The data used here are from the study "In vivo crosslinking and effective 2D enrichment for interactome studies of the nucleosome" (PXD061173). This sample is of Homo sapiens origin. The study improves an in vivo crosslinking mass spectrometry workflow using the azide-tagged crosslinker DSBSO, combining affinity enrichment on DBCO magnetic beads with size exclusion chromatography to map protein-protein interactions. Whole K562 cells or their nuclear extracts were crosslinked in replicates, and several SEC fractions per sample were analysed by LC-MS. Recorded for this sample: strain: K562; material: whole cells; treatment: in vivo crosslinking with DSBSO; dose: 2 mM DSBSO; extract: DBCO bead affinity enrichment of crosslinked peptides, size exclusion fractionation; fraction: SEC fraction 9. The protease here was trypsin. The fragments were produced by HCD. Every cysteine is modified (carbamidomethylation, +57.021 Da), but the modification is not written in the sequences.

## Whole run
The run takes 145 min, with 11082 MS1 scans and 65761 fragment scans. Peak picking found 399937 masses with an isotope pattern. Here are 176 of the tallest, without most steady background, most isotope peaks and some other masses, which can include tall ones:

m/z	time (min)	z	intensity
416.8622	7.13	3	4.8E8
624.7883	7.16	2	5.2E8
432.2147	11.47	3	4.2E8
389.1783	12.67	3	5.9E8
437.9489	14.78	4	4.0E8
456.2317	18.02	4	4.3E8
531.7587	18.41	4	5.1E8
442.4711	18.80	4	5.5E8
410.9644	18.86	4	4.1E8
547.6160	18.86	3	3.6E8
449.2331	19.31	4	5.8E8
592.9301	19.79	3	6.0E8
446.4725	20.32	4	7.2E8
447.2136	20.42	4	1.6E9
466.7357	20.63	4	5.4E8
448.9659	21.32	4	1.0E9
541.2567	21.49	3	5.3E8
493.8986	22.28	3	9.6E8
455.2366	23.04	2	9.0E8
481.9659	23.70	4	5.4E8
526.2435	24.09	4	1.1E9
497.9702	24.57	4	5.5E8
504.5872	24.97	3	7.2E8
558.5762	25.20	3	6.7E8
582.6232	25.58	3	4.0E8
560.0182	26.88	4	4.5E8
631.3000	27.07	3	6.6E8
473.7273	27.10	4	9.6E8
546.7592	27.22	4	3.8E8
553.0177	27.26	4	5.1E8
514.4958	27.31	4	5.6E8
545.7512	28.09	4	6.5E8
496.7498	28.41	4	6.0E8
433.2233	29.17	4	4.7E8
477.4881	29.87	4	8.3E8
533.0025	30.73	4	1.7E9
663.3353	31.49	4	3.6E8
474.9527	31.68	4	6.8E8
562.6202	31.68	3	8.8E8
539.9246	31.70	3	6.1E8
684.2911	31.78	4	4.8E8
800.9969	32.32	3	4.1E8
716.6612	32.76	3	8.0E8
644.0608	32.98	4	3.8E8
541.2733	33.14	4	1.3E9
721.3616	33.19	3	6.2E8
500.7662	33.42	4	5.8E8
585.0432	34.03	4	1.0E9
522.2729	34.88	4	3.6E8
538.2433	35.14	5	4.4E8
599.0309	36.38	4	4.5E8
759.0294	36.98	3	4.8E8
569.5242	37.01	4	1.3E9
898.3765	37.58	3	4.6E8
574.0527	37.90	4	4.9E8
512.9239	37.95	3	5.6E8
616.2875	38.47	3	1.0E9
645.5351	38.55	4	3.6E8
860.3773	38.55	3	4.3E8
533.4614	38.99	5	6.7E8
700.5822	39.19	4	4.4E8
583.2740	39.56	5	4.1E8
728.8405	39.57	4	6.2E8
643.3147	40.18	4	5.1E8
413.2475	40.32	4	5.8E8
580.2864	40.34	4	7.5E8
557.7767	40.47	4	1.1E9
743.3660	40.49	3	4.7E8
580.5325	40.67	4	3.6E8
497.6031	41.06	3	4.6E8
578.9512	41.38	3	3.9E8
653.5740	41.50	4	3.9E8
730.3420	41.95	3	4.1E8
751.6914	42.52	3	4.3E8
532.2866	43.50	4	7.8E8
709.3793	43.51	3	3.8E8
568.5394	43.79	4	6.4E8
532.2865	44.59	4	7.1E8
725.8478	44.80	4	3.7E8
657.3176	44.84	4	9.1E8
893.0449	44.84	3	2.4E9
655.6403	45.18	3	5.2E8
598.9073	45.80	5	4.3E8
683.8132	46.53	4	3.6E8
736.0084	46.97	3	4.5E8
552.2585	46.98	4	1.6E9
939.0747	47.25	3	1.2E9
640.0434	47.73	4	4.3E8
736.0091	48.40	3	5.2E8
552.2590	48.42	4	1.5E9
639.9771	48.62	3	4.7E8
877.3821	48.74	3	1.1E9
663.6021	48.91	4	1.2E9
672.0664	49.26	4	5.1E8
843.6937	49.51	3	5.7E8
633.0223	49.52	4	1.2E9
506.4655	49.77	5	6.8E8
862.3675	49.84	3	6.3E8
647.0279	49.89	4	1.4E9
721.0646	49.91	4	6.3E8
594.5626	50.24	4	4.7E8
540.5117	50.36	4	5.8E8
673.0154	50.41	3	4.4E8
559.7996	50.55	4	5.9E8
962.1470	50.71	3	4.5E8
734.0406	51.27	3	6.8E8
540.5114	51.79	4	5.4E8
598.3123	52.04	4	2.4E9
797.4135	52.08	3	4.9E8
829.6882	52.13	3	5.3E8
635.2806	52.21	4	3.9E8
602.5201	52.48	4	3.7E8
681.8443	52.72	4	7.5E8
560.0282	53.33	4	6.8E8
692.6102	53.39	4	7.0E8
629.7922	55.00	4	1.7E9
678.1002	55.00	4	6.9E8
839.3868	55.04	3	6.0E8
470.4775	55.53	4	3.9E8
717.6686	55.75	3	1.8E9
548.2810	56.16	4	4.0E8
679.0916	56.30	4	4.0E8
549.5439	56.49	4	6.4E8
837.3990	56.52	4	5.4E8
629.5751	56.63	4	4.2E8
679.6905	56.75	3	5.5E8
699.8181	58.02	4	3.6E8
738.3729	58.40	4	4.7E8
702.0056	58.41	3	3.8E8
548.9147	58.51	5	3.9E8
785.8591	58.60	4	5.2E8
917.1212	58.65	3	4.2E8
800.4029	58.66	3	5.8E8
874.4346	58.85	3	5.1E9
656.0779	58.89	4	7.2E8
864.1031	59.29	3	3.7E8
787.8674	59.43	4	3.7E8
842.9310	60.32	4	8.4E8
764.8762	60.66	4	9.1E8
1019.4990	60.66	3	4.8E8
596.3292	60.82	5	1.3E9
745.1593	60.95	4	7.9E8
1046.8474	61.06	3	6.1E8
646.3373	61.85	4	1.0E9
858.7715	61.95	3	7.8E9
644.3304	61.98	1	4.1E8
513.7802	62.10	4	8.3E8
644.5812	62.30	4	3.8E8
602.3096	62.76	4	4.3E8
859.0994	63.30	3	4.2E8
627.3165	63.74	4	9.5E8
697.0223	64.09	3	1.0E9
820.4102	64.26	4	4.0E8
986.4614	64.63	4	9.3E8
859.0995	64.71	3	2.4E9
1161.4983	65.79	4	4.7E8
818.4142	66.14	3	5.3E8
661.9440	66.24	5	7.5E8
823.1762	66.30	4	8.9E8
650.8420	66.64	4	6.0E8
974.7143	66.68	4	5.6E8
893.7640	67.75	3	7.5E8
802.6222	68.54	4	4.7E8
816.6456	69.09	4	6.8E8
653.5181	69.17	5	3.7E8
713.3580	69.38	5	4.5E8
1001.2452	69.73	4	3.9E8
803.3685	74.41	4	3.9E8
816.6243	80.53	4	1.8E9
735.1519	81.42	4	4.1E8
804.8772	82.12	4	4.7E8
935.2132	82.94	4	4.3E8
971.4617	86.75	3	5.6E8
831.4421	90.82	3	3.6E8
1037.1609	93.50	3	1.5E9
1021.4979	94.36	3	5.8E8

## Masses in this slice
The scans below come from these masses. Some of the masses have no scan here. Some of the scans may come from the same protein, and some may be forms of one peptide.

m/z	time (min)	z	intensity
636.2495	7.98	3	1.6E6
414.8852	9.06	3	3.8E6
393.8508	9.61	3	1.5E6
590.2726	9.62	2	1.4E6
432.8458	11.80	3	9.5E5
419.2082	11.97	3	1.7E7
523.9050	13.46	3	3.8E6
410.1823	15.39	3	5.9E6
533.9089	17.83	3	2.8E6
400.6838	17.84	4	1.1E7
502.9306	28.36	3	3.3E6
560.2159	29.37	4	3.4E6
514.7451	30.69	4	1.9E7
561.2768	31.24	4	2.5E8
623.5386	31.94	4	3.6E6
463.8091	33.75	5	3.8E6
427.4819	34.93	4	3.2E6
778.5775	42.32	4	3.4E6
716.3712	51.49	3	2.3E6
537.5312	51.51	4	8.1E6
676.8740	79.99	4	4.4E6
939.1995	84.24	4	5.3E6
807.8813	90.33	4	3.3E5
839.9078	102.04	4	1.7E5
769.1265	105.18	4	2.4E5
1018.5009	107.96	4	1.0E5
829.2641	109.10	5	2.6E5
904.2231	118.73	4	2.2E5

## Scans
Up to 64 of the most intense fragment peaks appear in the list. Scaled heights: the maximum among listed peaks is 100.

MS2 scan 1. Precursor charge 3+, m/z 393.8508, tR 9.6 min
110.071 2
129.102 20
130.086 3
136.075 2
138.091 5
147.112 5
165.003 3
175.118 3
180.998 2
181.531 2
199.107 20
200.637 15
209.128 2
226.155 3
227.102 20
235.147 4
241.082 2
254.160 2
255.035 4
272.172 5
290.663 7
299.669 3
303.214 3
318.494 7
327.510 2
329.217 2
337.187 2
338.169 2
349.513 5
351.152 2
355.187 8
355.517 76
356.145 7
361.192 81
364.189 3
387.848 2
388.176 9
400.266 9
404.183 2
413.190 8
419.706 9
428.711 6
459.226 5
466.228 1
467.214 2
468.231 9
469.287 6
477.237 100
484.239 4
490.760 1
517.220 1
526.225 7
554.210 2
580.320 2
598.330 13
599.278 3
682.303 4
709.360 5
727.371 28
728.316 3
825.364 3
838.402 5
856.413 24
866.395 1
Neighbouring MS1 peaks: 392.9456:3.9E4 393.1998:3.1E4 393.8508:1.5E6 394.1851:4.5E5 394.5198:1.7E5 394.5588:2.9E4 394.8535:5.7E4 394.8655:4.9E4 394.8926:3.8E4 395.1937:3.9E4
Proposed sequence: KPEEES[Phospho]PRK (0.99)
Protein: Nuclear autoantigenic sperm protein (NASP, P49321)
Ion assignments:
y1-18 129.102
y1-17 130.086
y1 147.112
int PE-28 199.107
y3(2+) 200.637
b2-17 209.128
b2 226.155
int PE 227.102
y4-98(2+) 235.147
int PR 254.160
y5-98(2+) 299.669
y2 303.214
b3-18 337.187
b3-17 338.169
y8(3+) 351.152
int PEE 356.145
prec-98(3+) 361.192
y6-98(2+) 364.189
prec-18(3+) 387.848
prec-17(3+) 388.176
y3 400.266
y7-98(2+) 428.711
b4-18 466.228
b4-17 467.214
b8-98(2+) 468.231
y4-98 469.287
y8-98(2+) 477.237
b4 484.239
b8(2+) 517.220
y8(2+) 526.225
y5-98 598.330
b6-98 682.303
y6-98 727.371
y7-98 856.413

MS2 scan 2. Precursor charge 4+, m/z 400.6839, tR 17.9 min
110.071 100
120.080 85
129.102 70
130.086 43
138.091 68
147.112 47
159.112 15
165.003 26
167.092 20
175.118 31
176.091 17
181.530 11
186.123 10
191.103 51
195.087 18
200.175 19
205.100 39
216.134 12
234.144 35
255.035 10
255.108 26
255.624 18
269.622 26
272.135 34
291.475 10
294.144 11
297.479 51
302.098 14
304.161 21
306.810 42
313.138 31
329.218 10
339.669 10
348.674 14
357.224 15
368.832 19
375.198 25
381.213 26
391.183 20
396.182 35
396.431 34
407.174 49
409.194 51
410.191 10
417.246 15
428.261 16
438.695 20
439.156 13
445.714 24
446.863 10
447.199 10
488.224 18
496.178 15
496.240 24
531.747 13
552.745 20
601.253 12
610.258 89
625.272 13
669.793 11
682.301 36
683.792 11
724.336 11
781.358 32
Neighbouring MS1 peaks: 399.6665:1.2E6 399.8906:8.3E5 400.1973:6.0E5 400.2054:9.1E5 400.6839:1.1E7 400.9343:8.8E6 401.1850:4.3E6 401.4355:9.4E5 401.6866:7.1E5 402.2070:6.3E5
Proposed sequence: DRHESVGHGEDFSK (0.99)
Protein: Mediator of RNA polymerase II transcription subunit 1 (MED1, Q15648)
Ion assignments:
imm(H) 110.071
imm(F) 120.080
y1-18 129.102
y1-17 130.086
y1 147.112
int GH-28 167.092
int GH 195.087
b3(2+) 205.100
y2-18 216.134
y2 234.144
b2-17 255.108
b4(2+) 269.622
b2 272.135
int GED 302.098
b8(3+) 306.810
b5(2+) 313.138
b10(3+) 368.832
y3 381.213
b7(2+) 391.183
prec-18(4+) 396.182
prec-17(4+) 396.431
b11(3+) 407.174
b3 409.194
y8(2+) 438.695
int HGED 439.156
b9(2+) 488.224
y4 496.240
y10(2+) 531.747
b10(2+) 552.745
b11-18(2+) 601.253
b11(2+) 610.258
b5 625.272
y6 682.301
b12(2+) 683.792
b6 724.336
b7 781.358

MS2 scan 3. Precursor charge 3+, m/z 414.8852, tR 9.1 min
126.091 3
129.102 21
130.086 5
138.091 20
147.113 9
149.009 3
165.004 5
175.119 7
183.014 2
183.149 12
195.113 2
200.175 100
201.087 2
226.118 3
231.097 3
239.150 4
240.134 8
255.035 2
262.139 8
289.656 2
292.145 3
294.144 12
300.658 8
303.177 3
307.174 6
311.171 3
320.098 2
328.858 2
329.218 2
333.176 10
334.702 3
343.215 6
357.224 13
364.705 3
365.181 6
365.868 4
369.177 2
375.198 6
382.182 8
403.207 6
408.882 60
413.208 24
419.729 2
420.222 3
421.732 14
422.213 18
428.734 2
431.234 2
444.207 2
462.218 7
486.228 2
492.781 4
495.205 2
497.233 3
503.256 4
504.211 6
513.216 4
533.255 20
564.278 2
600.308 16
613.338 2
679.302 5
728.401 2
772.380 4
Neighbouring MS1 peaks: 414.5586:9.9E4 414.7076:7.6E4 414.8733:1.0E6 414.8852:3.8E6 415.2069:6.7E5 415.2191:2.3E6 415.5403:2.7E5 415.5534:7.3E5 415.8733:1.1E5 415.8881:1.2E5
Proposed sequence: EEKQKPQAER (0.99)
Protein: Elongation factor 1-gamma (EEF1G, P26641)
Ion assignments:
y1 175.119
a2 231.097
y5-17(2+) 292.145
y5(2+) 300.658
y8(3+) 328.858
y6(2+) 364.705
b3-18 369.177
y3 375.198
prec-18(3+) 408.882
y7-18(2+) 419.729
y7-17(2+) 420.222
y7(2+) 428.734
y4-17 486.228
y8(2+) 492.781
b4-18 497.233
y4 503.256
y5 600.308
y6 728.401

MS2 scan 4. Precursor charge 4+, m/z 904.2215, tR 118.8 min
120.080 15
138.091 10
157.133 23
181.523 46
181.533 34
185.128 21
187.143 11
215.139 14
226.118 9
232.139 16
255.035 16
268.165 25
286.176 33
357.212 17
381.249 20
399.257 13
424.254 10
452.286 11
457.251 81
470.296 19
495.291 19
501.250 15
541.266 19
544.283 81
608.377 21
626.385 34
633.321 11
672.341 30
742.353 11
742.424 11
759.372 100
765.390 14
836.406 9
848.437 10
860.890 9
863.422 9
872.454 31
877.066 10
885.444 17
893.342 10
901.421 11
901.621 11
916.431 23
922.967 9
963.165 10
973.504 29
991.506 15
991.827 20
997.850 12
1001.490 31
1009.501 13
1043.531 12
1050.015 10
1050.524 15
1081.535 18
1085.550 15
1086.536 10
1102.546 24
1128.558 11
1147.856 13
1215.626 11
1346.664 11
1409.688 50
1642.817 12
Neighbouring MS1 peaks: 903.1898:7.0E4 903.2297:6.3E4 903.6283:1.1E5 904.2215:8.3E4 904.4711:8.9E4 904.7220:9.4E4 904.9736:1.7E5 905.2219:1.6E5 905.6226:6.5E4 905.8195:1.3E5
Proposed sequence: AITIAGVPQSVTECVKQICLVMLETLSQSPQGR (0.90)
Protein: Poly(rC)-binding protein 1 (PCBP1, Q15365)
Ion assignments:
a2 157.133
b2 185.128
int IT-28 187.143
int IT 215.139
int PQ 226.118
y2 232.139
b3-18 268.165
b3 286.176
b4-18 381.249
b4 399.257
b5-18 452.286
y4 457.251
b5 470.296
y5 544.283
b7-18 608.377
b7 626.385
y6 672.341
y7-17 742.353
y7 759.372
y8 872.454
y9 973.504
y10 1102.546
y11 1215.626
y12 1346.664

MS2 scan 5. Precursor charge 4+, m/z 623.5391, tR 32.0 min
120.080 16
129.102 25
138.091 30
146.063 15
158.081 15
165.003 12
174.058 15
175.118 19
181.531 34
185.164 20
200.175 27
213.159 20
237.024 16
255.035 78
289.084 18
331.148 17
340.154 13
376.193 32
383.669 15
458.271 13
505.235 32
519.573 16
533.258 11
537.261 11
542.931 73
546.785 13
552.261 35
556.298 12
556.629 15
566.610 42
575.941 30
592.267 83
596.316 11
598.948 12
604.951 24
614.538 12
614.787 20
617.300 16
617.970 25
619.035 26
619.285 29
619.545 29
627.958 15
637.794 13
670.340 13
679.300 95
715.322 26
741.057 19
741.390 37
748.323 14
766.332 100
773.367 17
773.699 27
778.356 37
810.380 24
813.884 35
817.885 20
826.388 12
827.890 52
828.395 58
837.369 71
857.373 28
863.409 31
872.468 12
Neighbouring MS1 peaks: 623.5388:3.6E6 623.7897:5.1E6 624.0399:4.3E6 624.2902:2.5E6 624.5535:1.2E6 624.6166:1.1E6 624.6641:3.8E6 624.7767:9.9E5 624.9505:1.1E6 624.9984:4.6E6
Proposed sequence: [Acetyl]-MDFQHRPGGKTGSGGVASSSESNR (0.90)
Protein: Splicing factor 3A subunit 2 (SF3A2, Q15428)
Ion assignments:
imm(F) 120.080
a1 146.063
b1 174.058
y1 175.118
b2 289.084
y6-18(2+) 331.148
y6(2+) 340.154
y3 376.193
y7(2+) 383.669
y4 505.235
b16(3+) 552.261
b17(3+) 575.941
y5 592.267
b18(3+) 604.951
prec-18(4+) 619.035
prec-17(4+) 619.285
y6 679.300
y7-18 748.323
y7 766.332
y23(3+) 773.367
y23(3+) isotope 773.699
b15(2+) 778.356
y18(2+) 817.885
b16(2+) 827.890
b16(2+) isotope 828.395
y8 837.369
b6 857.373
b17(2+) 863.409

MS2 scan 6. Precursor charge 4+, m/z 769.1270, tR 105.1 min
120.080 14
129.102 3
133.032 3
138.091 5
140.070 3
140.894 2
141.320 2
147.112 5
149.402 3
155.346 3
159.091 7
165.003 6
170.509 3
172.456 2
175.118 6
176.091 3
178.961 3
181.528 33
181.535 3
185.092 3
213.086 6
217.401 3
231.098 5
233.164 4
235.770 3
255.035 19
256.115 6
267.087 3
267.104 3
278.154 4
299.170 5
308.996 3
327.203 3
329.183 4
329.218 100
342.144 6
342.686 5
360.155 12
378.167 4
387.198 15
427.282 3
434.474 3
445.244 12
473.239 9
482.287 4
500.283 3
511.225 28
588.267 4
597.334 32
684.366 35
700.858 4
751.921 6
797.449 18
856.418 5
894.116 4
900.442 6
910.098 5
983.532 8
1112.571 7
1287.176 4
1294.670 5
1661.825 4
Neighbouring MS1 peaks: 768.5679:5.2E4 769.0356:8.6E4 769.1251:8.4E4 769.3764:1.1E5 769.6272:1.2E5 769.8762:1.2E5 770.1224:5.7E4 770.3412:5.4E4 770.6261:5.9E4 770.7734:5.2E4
Proposed sequence: QDLKETFIDS[Phospho]GVM[Oxidation]SAIKEWLSPLPDR with an M+2 precursor (0.35) or QDLKETFIDSGVM[Oxidation]S[Phospho]AIKEWLSPLPDR with an M+2 precursor (0.35) or QDLKET[Phospho]FIDSGVM[Oxidation]SAIKEWLSPLPDR with an M+2 precursor (0.20)
Protein: Protein IWS1 homolog (IWS1, Q96ST2)
Ion assignments (best match):
imm(F) 120.080
imm(W) 159.091
y1 175.118
y5(2+) 299.170
a3 329.183
y6(2+) 342.686
int ETF-18 360.155
int ETF 378.167
y3 387.198
y4 500.283
y5 597.334
y6 684.366
y7 797.449
y8 983.532
y9 1112.571

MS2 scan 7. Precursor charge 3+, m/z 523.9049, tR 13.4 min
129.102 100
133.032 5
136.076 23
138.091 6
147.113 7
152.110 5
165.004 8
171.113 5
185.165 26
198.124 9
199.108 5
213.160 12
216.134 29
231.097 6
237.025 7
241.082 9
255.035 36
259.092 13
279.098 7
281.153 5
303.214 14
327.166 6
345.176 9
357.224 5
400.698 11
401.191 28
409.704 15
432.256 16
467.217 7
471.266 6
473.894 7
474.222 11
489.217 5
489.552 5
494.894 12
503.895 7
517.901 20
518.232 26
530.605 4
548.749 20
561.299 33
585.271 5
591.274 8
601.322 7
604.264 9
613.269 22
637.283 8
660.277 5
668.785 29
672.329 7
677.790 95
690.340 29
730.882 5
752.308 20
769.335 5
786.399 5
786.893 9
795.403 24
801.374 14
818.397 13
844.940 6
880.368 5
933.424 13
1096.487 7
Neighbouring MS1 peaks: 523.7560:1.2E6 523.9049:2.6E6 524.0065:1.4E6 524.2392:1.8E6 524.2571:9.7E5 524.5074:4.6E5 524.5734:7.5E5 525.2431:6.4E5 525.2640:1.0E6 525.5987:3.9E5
Proposed sequence: SKEEYDQEEERK (0.99)
Protein: Cilia- and flagella-associated protein 36 (CFAP36, Q96G28)
Ion assignments:
y1-18 129.102
imm(Y) 136.076
y1 147.113
y2(2+) 152.110
b2-18 198.124
b2-17 199.108
b2 216.134
int EE-28 231.097
int EE-18 241.082
int EE 259.092
int YD 279.098
y4(2+) 281.153
y2 303.214
b3-18 327.166
b3 345.176
y6-18(2+) 400.698
y6-17(2+) 401.191
y6(2+) 409.704
y3 432.256
y7(2+) 467.217
b4 474.222
y11(3+) 494.894
prec-18(3+) 517.901
prec-17(3+) 518.232
y8(2+) 548.749
y4 561.299
y9-18(2+) 604.264
y9(2+) 613.269
b5 637.283
y10-18(2+) 668.785
y5-18 672.329
y10(2+) 677.790
y5 690.340
b6 752.308
y6-17 801.374
y6 818.397
b7 880.368
y7 933.424
y8 1096.487

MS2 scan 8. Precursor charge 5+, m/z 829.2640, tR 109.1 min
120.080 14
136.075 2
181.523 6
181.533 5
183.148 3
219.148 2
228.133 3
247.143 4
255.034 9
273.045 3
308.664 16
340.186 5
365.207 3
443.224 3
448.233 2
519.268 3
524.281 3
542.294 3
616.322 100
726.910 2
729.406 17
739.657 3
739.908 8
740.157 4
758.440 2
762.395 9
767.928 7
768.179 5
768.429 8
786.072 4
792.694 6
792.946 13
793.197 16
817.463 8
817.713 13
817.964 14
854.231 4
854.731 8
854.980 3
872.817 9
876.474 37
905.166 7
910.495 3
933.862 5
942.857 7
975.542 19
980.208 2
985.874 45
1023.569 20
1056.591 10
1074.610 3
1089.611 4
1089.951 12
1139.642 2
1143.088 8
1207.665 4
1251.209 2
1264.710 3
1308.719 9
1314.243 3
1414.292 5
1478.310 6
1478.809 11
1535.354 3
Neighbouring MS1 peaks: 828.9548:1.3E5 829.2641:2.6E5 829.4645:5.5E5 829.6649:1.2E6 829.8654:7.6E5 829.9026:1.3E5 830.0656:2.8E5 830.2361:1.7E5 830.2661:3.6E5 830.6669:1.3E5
Proposed sequence: AGVNTVTTLVENKKAQLVVIAHDVDPIELVVFLPALCR (0.90)
Protein: Large ribosomal subunit protein eL8 (RPL7A, P62424)
Ion assignments:
imm(F) 120.080
int VF-28 219.148
b3 228.133
int VF 247.143
y5(2+) 308.664
int PIE 340.186
y6(2+) 365.207
b5 443.224
y3 448.233
y4 519.268
b6-18 524.281
b6 542.294
y5 616.322
y6 729.406
b25(3+) 872.817
y7 876.474
b26(3+) 905.166
b27(3+) 942.857
y8 975.542
b28(3+) 985.874
b29(3+) 1023.569
b30(3+) 1056.591
y9 1074.610
b31(3+) 1089.611
b31(3+) isotope 1089.951
b24(2+) 1251.209
b25(2+) 1308.719
b28(2+) 1478.310
b28(2+) isotope 1478.809

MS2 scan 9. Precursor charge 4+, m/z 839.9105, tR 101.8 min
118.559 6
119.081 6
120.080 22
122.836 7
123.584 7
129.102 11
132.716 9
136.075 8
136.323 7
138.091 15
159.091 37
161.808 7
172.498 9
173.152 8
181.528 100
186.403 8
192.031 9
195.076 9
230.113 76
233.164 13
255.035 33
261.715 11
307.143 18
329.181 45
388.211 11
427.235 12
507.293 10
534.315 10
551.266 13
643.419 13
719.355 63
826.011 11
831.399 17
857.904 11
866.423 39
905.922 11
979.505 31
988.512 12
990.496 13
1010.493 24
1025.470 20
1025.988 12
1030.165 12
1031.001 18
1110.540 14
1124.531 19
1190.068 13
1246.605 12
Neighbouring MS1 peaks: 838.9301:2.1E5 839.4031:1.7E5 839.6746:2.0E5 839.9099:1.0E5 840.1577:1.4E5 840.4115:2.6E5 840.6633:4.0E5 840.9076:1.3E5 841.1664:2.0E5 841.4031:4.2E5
Proposed sequence: TQVPMVVMPHGGPHSSFVTAWMLFPAMLCK (0.90)
Protein: Acylamino-acid-releasing enzyme (APEH, P13798)
Ion assignments:
imm(F) 120.080
y1-18 129.102
imm(W) 159.091
b2 230.113
y2 307.143
b3 329.181
int VPMV 427.235
y4 551.266
y6 719.355
y7 866.423
y8 979.505
b20(2+) 1031.001
y9 1110.540

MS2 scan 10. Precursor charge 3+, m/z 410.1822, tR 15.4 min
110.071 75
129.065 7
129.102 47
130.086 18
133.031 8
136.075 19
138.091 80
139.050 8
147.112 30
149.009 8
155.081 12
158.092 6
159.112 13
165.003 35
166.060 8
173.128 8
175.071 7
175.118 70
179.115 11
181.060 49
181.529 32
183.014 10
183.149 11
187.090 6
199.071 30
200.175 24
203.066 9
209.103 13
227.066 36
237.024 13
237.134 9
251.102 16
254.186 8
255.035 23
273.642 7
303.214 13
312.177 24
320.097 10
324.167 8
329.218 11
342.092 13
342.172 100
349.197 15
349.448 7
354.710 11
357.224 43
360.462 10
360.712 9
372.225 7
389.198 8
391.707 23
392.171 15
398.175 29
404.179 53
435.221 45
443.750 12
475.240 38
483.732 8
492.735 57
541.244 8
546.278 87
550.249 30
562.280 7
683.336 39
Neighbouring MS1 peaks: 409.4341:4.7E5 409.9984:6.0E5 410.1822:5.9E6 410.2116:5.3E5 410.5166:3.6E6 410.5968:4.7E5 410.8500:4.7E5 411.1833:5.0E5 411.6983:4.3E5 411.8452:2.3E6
Proposed sequence: EDDSVHAYHR (0.99)
Protein: Endonuclease G, mitochondrial (ENDOG, Q14249)
Ion assignments:
imm(H) 110.071
imm(Y) 136.075
y1-17 158.092
int DS-28 175.071
y1 175.118
int DS 203.066
int HA 209.103
b2-18 227.066
int VH 237.134
y4(2+) 273.642
y2 312.177
int SVH 324.167
b3-18 342.092
y5(2+) 342.172
y6(2+) 391.707
prec-18(3+) 404.179
y7(2+) 435.221
y3 475.240
y8-18(2+) 483.732
y8(2+) 492.735
y9-18(2+) 541.244
y4 546.278
y9(2+) 550.249
y5 683.336

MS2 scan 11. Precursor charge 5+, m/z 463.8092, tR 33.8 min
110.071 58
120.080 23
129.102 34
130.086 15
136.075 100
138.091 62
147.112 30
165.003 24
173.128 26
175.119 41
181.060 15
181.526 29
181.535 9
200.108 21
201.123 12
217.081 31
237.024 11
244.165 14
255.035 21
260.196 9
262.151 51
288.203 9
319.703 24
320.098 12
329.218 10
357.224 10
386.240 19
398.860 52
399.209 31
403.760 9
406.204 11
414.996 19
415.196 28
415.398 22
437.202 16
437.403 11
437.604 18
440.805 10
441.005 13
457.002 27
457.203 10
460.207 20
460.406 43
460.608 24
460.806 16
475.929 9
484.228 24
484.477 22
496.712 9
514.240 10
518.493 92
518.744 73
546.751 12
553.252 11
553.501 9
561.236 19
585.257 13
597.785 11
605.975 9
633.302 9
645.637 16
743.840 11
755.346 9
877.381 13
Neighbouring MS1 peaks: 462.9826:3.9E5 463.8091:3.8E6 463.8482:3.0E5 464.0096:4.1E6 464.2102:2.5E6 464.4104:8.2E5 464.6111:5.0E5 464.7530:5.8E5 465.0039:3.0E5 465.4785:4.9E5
Proposed sequence: DEHGRAYYEFREEAYHSR (0.90)
Protein: Heterogeneous nuclear ribonucleoprotein U-like protein 2 (HNRNPUL2, Q1KMD3)
Ion assignments:
imm(H) 110.071
imm(F) 120.080
imm(Y) 136.075
y1 175.119
y3(2+) 200.108
a2 217.081
y2 262.151
y9(3+) 398.860
y3 399.209
y16(5+) 414.996
int REE 415.196
y17(5+) 440.805
y17(5+) isotope 441.005
prec-18(5+) 460.207
prec-17(5+) 460.406
prec-17(5+) isotope 460.608
prec-17(5+) 2nd isotope 460.806
b8(2+) 496.712
b9(2+) 561.236
b14(3+) 585.257
y9(2+) 597.785
y11(2+) 743.840
b14(2+) 877.381

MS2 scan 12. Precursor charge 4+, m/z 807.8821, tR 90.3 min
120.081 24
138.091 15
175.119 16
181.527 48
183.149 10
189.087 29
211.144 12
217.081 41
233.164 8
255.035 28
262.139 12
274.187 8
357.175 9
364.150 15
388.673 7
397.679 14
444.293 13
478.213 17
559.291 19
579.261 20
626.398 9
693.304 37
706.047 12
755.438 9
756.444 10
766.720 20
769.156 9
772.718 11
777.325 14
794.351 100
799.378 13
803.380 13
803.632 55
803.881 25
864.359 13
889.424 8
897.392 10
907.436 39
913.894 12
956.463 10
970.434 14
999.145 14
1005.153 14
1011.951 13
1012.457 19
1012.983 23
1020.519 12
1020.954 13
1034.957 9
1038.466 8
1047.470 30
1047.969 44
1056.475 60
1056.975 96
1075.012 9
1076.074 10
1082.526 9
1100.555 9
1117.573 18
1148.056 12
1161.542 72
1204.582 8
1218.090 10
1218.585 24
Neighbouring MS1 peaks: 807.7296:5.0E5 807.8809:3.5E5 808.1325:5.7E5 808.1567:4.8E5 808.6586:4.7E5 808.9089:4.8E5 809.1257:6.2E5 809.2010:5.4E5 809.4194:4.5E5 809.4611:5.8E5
Proposed sequence: SEFLNFFYNHCMHVLTAPLLTNTSEDK (0.99)
Protein: Serine/threonine-protein phosphatase 4 regulatory subunit 3B (PPP4R3B, Q5MIZ7)
Ion assignments:
imm(F) 120.081
int PL-28 183.149
a2 189.087
int PL 211.144
b2 217.081
y2 262.139
b3 364.150
y7-18(2+) 388.673
y7(2+) 397.679
y4 478.213
y10(2+) 559.291
y5 579.261
y6 693.304
y7-17 777.325
y7 794.351
prec-18(4+) 803.380
prec-17(4+) 803.632
prec-17(4+) isotope 803.881
b13(2+) 864.359
y8-18 889.424
y8 907.436
b14(2+) 913.894
y17-18(2+) 956.463
b15(2+) 970.434
b16-18(2+) 1011.951
b16-18(2+) isotope 1012.457
y9 1020.519
b16(2+) 1020.954
b17-18(2+) 1047.470
b17-17(2+) 1047.969
b17(2+) 1056.475
b17(2+) isotope 1056.975
y10-17 1100.555
y10 1117.573
b19(2+) 1161.542
b20(2+) 1218.090
b20(2+) isotope 1218.585

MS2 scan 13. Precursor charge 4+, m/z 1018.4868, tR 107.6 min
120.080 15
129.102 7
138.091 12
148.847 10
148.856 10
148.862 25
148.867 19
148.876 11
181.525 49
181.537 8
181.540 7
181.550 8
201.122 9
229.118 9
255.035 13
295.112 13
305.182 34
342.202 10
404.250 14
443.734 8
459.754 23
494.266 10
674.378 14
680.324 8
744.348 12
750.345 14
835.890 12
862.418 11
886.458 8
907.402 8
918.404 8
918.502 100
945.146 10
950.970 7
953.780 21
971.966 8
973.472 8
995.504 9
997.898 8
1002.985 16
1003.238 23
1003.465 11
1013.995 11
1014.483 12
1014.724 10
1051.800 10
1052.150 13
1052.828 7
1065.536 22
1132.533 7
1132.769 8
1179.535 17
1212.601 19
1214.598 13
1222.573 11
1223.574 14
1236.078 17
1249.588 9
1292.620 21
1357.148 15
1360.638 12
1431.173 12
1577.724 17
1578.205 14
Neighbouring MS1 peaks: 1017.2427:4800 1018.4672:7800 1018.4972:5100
Proposed sequence: EGPEGANLFIYHLPQEFGDQDLLQM[Oxidation]FM[Oxidation]PFGNVVSAK (0.90)
Protein: CUGBP Elav-like family member 1 (CELF1, Q92879)
Ion assignments:
imm(F) 120.080
y1-18 129.102
y2-17 201.122
y3 305.182
int DLL 342.202
y4 404.250
y9(2+) 459.754
y7 674.378
y12(2+) 680.324
y13(2+) 744.348
b8-18 750.345
y9 918.502
b17(2+) 971.966
y10 1065.536
b21(2+) 1179.535
y11 1212.601
b22(2+) 1236.078
b23(2+) 1292.620

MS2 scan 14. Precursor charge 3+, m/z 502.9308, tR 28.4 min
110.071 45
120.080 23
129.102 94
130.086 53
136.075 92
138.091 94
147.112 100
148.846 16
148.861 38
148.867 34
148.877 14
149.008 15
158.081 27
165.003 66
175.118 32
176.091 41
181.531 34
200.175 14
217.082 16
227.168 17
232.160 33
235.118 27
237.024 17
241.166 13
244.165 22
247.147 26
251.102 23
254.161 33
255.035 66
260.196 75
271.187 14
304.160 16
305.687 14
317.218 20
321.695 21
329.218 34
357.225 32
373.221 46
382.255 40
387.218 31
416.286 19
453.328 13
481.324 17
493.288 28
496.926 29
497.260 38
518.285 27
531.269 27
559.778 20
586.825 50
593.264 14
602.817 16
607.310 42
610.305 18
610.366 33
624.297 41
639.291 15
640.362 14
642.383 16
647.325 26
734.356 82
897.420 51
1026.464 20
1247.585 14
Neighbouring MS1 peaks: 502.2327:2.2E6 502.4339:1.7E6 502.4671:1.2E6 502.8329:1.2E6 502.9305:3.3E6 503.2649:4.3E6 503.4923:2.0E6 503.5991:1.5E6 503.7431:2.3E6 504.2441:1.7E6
Proposed sequence: RPKVEYSEEELK (0.99)
Protein: X-ray repair cross-complementing protein 6 (XRCC6, P12956)
Ion assignments:
y1-18 129.102
y1-17 130.086
imm(Y) 136.075
y1 147.112
int SE 217.082
b4-18(2+) 232.160
b4(2+) 241.166
int YS 251.102
b2 254.161
y2 260.196
b5(2+) 305.687
b3 382.255
b6(2+) 387.218
a4 453.328
b4 481.324
prec-18(3+) 496.926
prec-17(3+) 497.260
y4 518.285
b9(2+) 559.778
b5 610.366
b10(2+) 624.297
y5 647.325
y6 734.356
y7 897.420
y8 1026.464
b10 1247.585

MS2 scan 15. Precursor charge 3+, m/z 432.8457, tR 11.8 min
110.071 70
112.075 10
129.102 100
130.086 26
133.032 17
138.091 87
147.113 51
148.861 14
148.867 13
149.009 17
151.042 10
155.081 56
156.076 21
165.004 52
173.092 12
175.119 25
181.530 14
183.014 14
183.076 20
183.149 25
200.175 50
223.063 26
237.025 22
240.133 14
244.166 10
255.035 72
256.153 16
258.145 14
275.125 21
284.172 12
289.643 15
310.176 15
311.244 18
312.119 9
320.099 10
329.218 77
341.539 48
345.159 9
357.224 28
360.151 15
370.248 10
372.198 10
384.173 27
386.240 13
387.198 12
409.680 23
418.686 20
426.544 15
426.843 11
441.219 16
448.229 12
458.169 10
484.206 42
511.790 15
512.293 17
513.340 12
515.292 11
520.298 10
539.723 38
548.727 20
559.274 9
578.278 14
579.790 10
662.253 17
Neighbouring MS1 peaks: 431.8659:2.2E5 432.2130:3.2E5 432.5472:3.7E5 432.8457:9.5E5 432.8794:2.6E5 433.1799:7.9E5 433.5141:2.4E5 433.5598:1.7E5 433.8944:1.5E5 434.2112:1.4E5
Proposed sequence: EAEMEEHREH (0.99)
Protein: Eukaryotic translation initiation factor 4 gamma 1 (EIF4G1, Q04637)
Ion assignments:
imm(H) 110.071
y1 156.076
a2 173.092
b2-18 183.076
y4(2+) 289.643
b3-18 312.119
y5-18(2+) 345.159
y6-18(2+) 409.680
y6(2+) 418.686
prec-18(3+) 426.843
y3 441.219
y7(2+) 484.206
y8-18(2+) 539.723
y8(2+) 548.727
y4 578.278

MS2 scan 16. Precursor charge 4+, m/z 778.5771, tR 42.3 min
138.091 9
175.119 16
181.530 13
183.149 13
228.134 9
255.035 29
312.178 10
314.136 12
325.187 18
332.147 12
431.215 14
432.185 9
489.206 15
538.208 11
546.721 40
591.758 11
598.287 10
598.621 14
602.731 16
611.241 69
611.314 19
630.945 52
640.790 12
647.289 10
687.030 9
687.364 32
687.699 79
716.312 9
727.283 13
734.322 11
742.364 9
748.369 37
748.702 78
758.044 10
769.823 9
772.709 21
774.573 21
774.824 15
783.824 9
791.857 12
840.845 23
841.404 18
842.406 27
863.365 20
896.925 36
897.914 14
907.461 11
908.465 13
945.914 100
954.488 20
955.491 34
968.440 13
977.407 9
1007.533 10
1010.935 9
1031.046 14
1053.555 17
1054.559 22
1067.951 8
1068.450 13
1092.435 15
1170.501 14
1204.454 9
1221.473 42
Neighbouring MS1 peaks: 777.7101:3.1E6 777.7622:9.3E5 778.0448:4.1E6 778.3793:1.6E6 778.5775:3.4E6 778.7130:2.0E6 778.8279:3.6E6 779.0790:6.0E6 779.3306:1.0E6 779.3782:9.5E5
Proposed sequence: GHHVTDSENDEPLNLNASDSES[Phospho]EELHR (0.55) or GHHVTDSENDEPLNLNASDS[Phospho]ESEELHR (0.35)
Protein: Protein IWS1 homolog (IWS1, Q96ST2)
Ion assignments (best match):
y1 175.119
int LN 228.134
y2 312.178
b3-18 314.136
int PLN 325.187
b3 332.147
b4 431.215
b8(2+) 432.185
b9(2+) 489.206
b10-17(2+) 538.208
b10(2+) 546.721
b11-17(2+) 602.731
b11(2+) 611.241
y16(3+) 630.945
b6 647.289
b13(2+) 716.312
y12(2+) 727.283
b7 734.322
y13-18(2+) 774.824
y13(2+) 783.824
y14-98(2+) 791.857
y14(2+) 840.845
b8 863.365
y16-98(2+) 896.925
y16(2+) 945.914
y8-98 968.440
b9 977.407
y18(2+) 1067.951
y18(2+) isotope 1068.450
b10 1092.435
y10-98 1170.501
b11-17 1204.454
b11 1221.473

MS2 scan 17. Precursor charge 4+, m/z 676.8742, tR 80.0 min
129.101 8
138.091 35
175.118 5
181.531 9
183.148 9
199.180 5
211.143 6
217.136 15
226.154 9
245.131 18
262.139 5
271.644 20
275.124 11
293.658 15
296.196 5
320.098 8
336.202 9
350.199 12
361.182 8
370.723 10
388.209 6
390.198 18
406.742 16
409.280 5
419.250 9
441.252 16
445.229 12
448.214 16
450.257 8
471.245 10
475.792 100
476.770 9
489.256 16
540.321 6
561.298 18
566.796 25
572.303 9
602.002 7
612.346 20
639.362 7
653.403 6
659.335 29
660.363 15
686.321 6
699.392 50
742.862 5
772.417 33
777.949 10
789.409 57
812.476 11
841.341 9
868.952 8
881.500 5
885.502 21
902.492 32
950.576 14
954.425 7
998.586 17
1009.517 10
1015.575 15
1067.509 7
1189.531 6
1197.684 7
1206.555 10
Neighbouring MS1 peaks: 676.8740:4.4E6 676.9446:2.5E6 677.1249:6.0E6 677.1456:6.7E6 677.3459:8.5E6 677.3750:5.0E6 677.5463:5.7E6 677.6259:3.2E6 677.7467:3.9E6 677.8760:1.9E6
Proposed sequence: HHITPLLSAVYEGHVSCVKLLLSK with an M+3 precursor (0.60) or none of these (0.40)
Protein: Myotrophin (MTPN, P58546), if the peptide is right
Ion assignments:
y1-18 129.101
b4(2+) 245.131
b2 275.124
b5(2+) 293.658
b6(2+) 350.199
b3 388.209
b7(2+) 406.742
b8-18(2+) 441.252
b8(2+) 450.257
b4-18 471.245
b9-18(2+) 476.770
b4 489.256
b6 699.392
b7 812.476
b8-18 881.500

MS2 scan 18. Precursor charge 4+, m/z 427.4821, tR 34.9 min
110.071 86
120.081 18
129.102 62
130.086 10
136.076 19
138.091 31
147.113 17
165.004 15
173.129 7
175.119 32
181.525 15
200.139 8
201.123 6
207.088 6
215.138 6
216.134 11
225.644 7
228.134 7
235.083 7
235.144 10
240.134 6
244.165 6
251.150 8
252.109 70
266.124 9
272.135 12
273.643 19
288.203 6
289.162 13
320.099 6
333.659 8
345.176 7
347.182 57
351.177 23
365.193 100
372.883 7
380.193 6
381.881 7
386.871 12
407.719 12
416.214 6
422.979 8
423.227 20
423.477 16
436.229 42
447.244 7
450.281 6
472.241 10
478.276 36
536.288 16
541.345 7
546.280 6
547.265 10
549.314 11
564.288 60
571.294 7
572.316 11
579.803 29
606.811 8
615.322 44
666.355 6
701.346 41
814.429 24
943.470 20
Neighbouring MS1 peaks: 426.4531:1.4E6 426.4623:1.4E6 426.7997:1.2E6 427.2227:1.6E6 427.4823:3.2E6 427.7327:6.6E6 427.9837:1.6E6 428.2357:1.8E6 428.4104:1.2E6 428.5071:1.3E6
Proposed sequence: HNLLASKEIHQFNR (0.99)
Protein: Spectrin beta chain, non-erythrocytic 1 (SPTBN1, Q01082)
Ion assignments:
imm(H) 110.071
imm(F) 120.081
y1 175.119
int NL-28 200.139
int SK 216.134
int NL 228.134
b2-17 235.083
int IH 251.150
b2 252.109
int HQ 266.124
y2-17 272.135
y2 289.162
int SKE 345.176
b3-18 347.182
y5(2+) 351.177
b3 365.193
int EIH 380.193
b10(3+) 381.881
y9(3+) 386.871
y6(2+) 407.719
int ASKE 416.214
prec-18(4+) 422.979
prec-17(4+) 423.227
prec-17(4+) isotope 423.477
y3 436.229
b8(2+) 447.244
a4 450.281
y7(2+) 472.241
b4 478.276
y8(2+) 536.288
y4-18 546.280
y4-17 547.265
b5 549.314
y4 564.288
y9-17(2+) 571.294
b10(2+) 572.316
y9(2+) 579.803
y10-17(2+) 606.811
y10(2+) 615.322
y5 701.346
y6 814.429
y7 943.470

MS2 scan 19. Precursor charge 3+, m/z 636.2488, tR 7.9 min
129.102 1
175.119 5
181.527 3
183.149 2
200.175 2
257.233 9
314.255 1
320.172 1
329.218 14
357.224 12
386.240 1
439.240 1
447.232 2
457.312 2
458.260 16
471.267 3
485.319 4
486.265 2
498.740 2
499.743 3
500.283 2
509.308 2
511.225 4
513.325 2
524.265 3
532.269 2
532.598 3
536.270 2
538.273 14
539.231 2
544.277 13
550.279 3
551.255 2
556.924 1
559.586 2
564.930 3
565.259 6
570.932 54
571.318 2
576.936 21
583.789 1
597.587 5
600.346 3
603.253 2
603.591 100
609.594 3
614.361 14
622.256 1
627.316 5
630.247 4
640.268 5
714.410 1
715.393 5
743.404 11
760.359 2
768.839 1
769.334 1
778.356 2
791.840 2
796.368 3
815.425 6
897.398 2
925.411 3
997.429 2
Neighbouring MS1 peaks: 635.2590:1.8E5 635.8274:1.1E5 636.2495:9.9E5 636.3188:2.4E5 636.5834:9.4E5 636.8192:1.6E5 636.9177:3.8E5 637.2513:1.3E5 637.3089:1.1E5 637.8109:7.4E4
Proposed sequence: none found

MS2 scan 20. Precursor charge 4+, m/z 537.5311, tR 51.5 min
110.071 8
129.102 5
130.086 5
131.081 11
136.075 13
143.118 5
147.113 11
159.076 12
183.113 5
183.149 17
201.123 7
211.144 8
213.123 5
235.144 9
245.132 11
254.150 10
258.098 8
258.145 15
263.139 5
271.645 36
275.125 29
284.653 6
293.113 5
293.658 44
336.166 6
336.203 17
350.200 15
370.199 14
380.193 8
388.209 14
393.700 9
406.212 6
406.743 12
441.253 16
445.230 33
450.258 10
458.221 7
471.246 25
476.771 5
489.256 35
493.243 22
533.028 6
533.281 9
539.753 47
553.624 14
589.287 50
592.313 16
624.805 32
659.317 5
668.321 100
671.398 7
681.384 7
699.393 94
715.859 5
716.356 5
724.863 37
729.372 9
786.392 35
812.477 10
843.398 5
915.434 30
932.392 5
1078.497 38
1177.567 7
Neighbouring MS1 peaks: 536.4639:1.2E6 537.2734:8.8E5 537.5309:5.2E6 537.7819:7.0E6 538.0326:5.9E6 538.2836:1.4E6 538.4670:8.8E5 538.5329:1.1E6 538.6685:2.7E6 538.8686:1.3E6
Proposed sequence: HHITPLLSAVYEGHVSCVK (0.99)
Protein: Myotrophin (MTPN, P58546)
Ion assignments:
imm(H) 110.071
y1-18 129.102
y1-17 130.086
int SA-28 131.081
imm(Y) 136.075
y1 147.113
int SA 159.076
int LS-18 183.113
int PL-28 183.149
int LS 201.123
int PL 211.144
int VY-28 235.144
b4(2+) 245.132
int SAV 258.145
int VY 263.139
b2 275.125
b5-18(2+) 284.653
int YE 293.113
b5(2+) 293.658
b6(2+) 350.200
b3-18 370.199
b3 388.209
y7(2+) 393.700
y3 406.212
b7(2+) 406.743
b8-18(2+) 441.253
b8(2+) 450.258
y8(2+) 458.221
b4-18 471.246
b9-18(2+) 476.771
b4 489.256
y4 493.243
prec-18(4+) 533.028
prec-17(4+) 533.281
y9(2+) 539.753
y15(3+) 553.624
y10(2+) 589.287
y5 592.313
y11(2+) 624.805
y12-18(2+) 659.317
y12(2+) 668.321
a6 671.398
b6-18 681.384
b6 699.393
y13-18(2+) 715.859
y13-17(2+) 716.356
y13(2+) 724.863
y6 729.372
y7 786.392
b7 812.477
y8 915.434
y9 1078.497
y10 1177.567

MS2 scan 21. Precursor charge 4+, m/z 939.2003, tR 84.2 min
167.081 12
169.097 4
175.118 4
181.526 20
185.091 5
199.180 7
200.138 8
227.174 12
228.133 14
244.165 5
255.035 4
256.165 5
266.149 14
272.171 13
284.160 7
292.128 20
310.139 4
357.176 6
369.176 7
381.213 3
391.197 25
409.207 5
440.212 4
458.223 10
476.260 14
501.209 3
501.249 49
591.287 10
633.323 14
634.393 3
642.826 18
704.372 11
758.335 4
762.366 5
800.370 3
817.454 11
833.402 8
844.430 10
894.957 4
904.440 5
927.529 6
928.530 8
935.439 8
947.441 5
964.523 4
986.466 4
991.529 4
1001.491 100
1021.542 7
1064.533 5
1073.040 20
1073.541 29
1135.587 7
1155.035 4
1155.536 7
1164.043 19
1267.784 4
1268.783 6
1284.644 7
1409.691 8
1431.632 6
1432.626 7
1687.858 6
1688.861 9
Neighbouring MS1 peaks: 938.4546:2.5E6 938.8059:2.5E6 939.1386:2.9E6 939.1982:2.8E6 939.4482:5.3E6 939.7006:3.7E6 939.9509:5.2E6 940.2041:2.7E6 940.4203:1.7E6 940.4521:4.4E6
Proposed sequence: LVS[Phospho]DEM[Oxidation]VVELIEKNLET[Phospho]PLCKNGFLLDGFPR with an M+2 precursor (0.85) or none of these (0.15)
Protein: Adenylate kinase 2, mitochondrial (AK2, P54819)
Ion assignments:
y1 175.118
y2 272.171
y4 476.260
y5 591.287
y6 704.372
y7 817.454
y8 964.523
y9 1021.542
y10 1135.587

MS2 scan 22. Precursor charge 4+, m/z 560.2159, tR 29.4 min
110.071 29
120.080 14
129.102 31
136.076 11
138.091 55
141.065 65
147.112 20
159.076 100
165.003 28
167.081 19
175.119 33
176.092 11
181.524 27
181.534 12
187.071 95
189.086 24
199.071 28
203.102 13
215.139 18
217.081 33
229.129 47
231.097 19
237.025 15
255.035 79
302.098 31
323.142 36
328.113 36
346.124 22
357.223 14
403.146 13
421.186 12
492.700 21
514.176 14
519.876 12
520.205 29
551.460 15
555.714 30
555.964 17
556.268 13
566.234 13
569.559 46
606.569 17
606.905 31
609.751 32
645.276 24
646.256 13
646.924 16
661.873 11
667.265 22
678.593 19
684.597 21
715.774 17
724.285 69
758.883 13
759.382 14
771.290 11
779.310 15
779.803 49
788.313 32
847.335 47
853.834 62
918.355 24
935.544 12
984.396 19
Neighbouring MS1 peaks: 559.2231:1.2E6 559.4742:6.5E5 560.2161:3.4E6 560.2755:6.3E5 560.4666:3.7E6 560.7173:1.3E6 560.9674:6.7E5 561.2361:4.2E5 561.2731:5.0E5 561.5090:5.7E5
Proposed sequence: GEDTEMQNDSFHSDSHMDR (0.99)
Protein: Protein IWS1 homolog (IWS1, Q96ST2)
Ion assignments:
imm(H) 110.071
imm(F) 120.080
a2 159.076
y1 175.119
b2 187.071
int DT-28 189.086
int DT-18 199.071
int TE-28 203.102
int DT 217.081
int TE 231.097
b3 302.098
y5(2+) 323.142
int EDT-18 328.113
int EDT 346.124
b4 403.146
y3 421.186
y8(2+) 492.700
b5-18 514.176
prec-18(4+) 555.714
prec-17(4+) 555.964
y9(2+) 566.234
y14(3+) 569.559
y10(2+) 609.751
y5 645.276
y16(3+) 646.256
y11(2+) 667.265
y17(3+) 684.597
y12-17(2+) 715.774
y12(2+) 724.285
y13-18(2+) 779.310
y13-17(2+) 779.803
y13(2+) 788.313
y7 847.335
y14(2+) 853.834
y15(2+) 918.355
y8 984.396

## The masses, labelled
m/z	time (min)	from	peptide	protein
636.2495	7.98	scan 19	no label	-
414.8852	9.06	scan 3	EEKQKPQAER	EEF1G
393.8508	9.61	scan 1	KPEEES[Phospho]PRK	NASP
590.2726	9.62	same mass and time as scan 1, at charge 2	KPEEES[Phospho]PRK	NASP
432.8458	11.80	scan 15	EAEMEEHREH	EIF4G1
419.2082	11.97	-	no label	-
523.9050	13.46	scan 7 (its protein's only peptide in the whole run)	SKEEYDQEEERK	CFAP36 (rests on one peptide)
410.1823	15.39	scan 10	EDDSVHAYHR	ENDOG
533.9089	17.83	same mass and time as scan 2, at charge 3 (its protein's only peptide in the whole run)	DRHESVGHGEDFSK	MED1 (rests on one peptide)
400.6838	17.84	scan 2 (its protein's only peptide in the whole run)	DRHESVGHGEDFSK	MED1 (rests on one peptide)
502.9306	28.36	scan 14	RPKVEYSEEELK	XRCC6
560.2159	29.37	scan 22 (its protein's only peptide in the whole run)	GEDTEMQNDSFHSDSHMDR	IWS1 (rests on one peptide)
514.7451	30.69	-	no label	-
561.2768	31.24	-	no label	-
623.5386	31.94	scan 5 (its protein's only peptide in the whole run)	[Acetyl]-MDFQHRPGGKTGSGGVASSSESNR	SF3A2 (rests on one peptide)
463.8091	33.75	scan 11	DEHGRAYYEFREEAYHSR	HNRNPUL2
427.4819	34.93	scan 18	HNLLASKEIHQFNR	SPTBN1
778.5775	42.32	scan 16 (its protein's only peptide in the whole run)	GHHVTDSENDEPLNLNASDSES[Phospho]EELHR (site uncertain)	IWS1 (rests on one peptide)
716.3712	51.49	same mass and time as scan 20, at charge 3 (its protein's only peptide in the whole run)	HHITPLLSAVYEGHVSCVK	MTPN (rests on one peptide)
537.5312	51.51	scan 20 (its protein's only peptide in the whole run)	HHITPLLSAVYEGHVSCVK	MTPN (rests on one peptide)
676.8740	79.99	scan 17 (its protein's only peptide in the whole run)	HHITPLLSAVYEGHVSCVKLLLSK with an M+3 precursor (uncertain)	MTPN, if the peptide is right (rests on one peptide)
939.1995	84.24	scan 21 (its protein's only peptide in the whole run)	LVS[Phospho]DEM[Oxidation]VVELIEKNLET[Phospho]PLCKNGFLLDGFPR with an M+2 precursor	AK2 (rests on one peptide)
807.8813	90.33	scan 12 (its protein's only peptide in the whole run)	SEFLNFFYNHCMHVLTAPLLTNTSEDK	PPP4R3B (rests on one peptide)
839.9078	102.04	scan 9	TQVPMVVMPHGGPHSSFVTAWMLFPAMLCK	APEH
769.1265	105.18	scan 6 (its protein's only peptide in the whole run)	QDLKETFIDS[Phospho]GVM[Oxidation]SAIKEWLSPLPDR with an M+2 precursor (site uncertain)	IWS1 (rests on one peptide)
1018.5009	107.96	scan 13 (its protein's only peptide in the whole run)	EGPEGANLFIYHLPQEFGDQDLLQM[Oxidation]FM[Oxidation]PFGNVVSAK	CELF1 (rests on one peptide)
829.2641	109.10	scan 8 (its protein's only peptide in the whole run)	AGVNTVTTLVENKKAQLVVIAHDVDPIELVVFLPALCR	RPL7A (rests on one peptide)
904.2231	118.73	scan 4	AITIAGVPQSVTECVKQICLVMLETLSQSPQGR	PCBP1

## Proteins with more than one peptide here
- Scans 6, 16 and 22: 3 peptides of Protein IWS1 homolog (IWS1, Q96ST2). These scans cover residues 63-89, 339-357 and 601-626 of its 819 residues.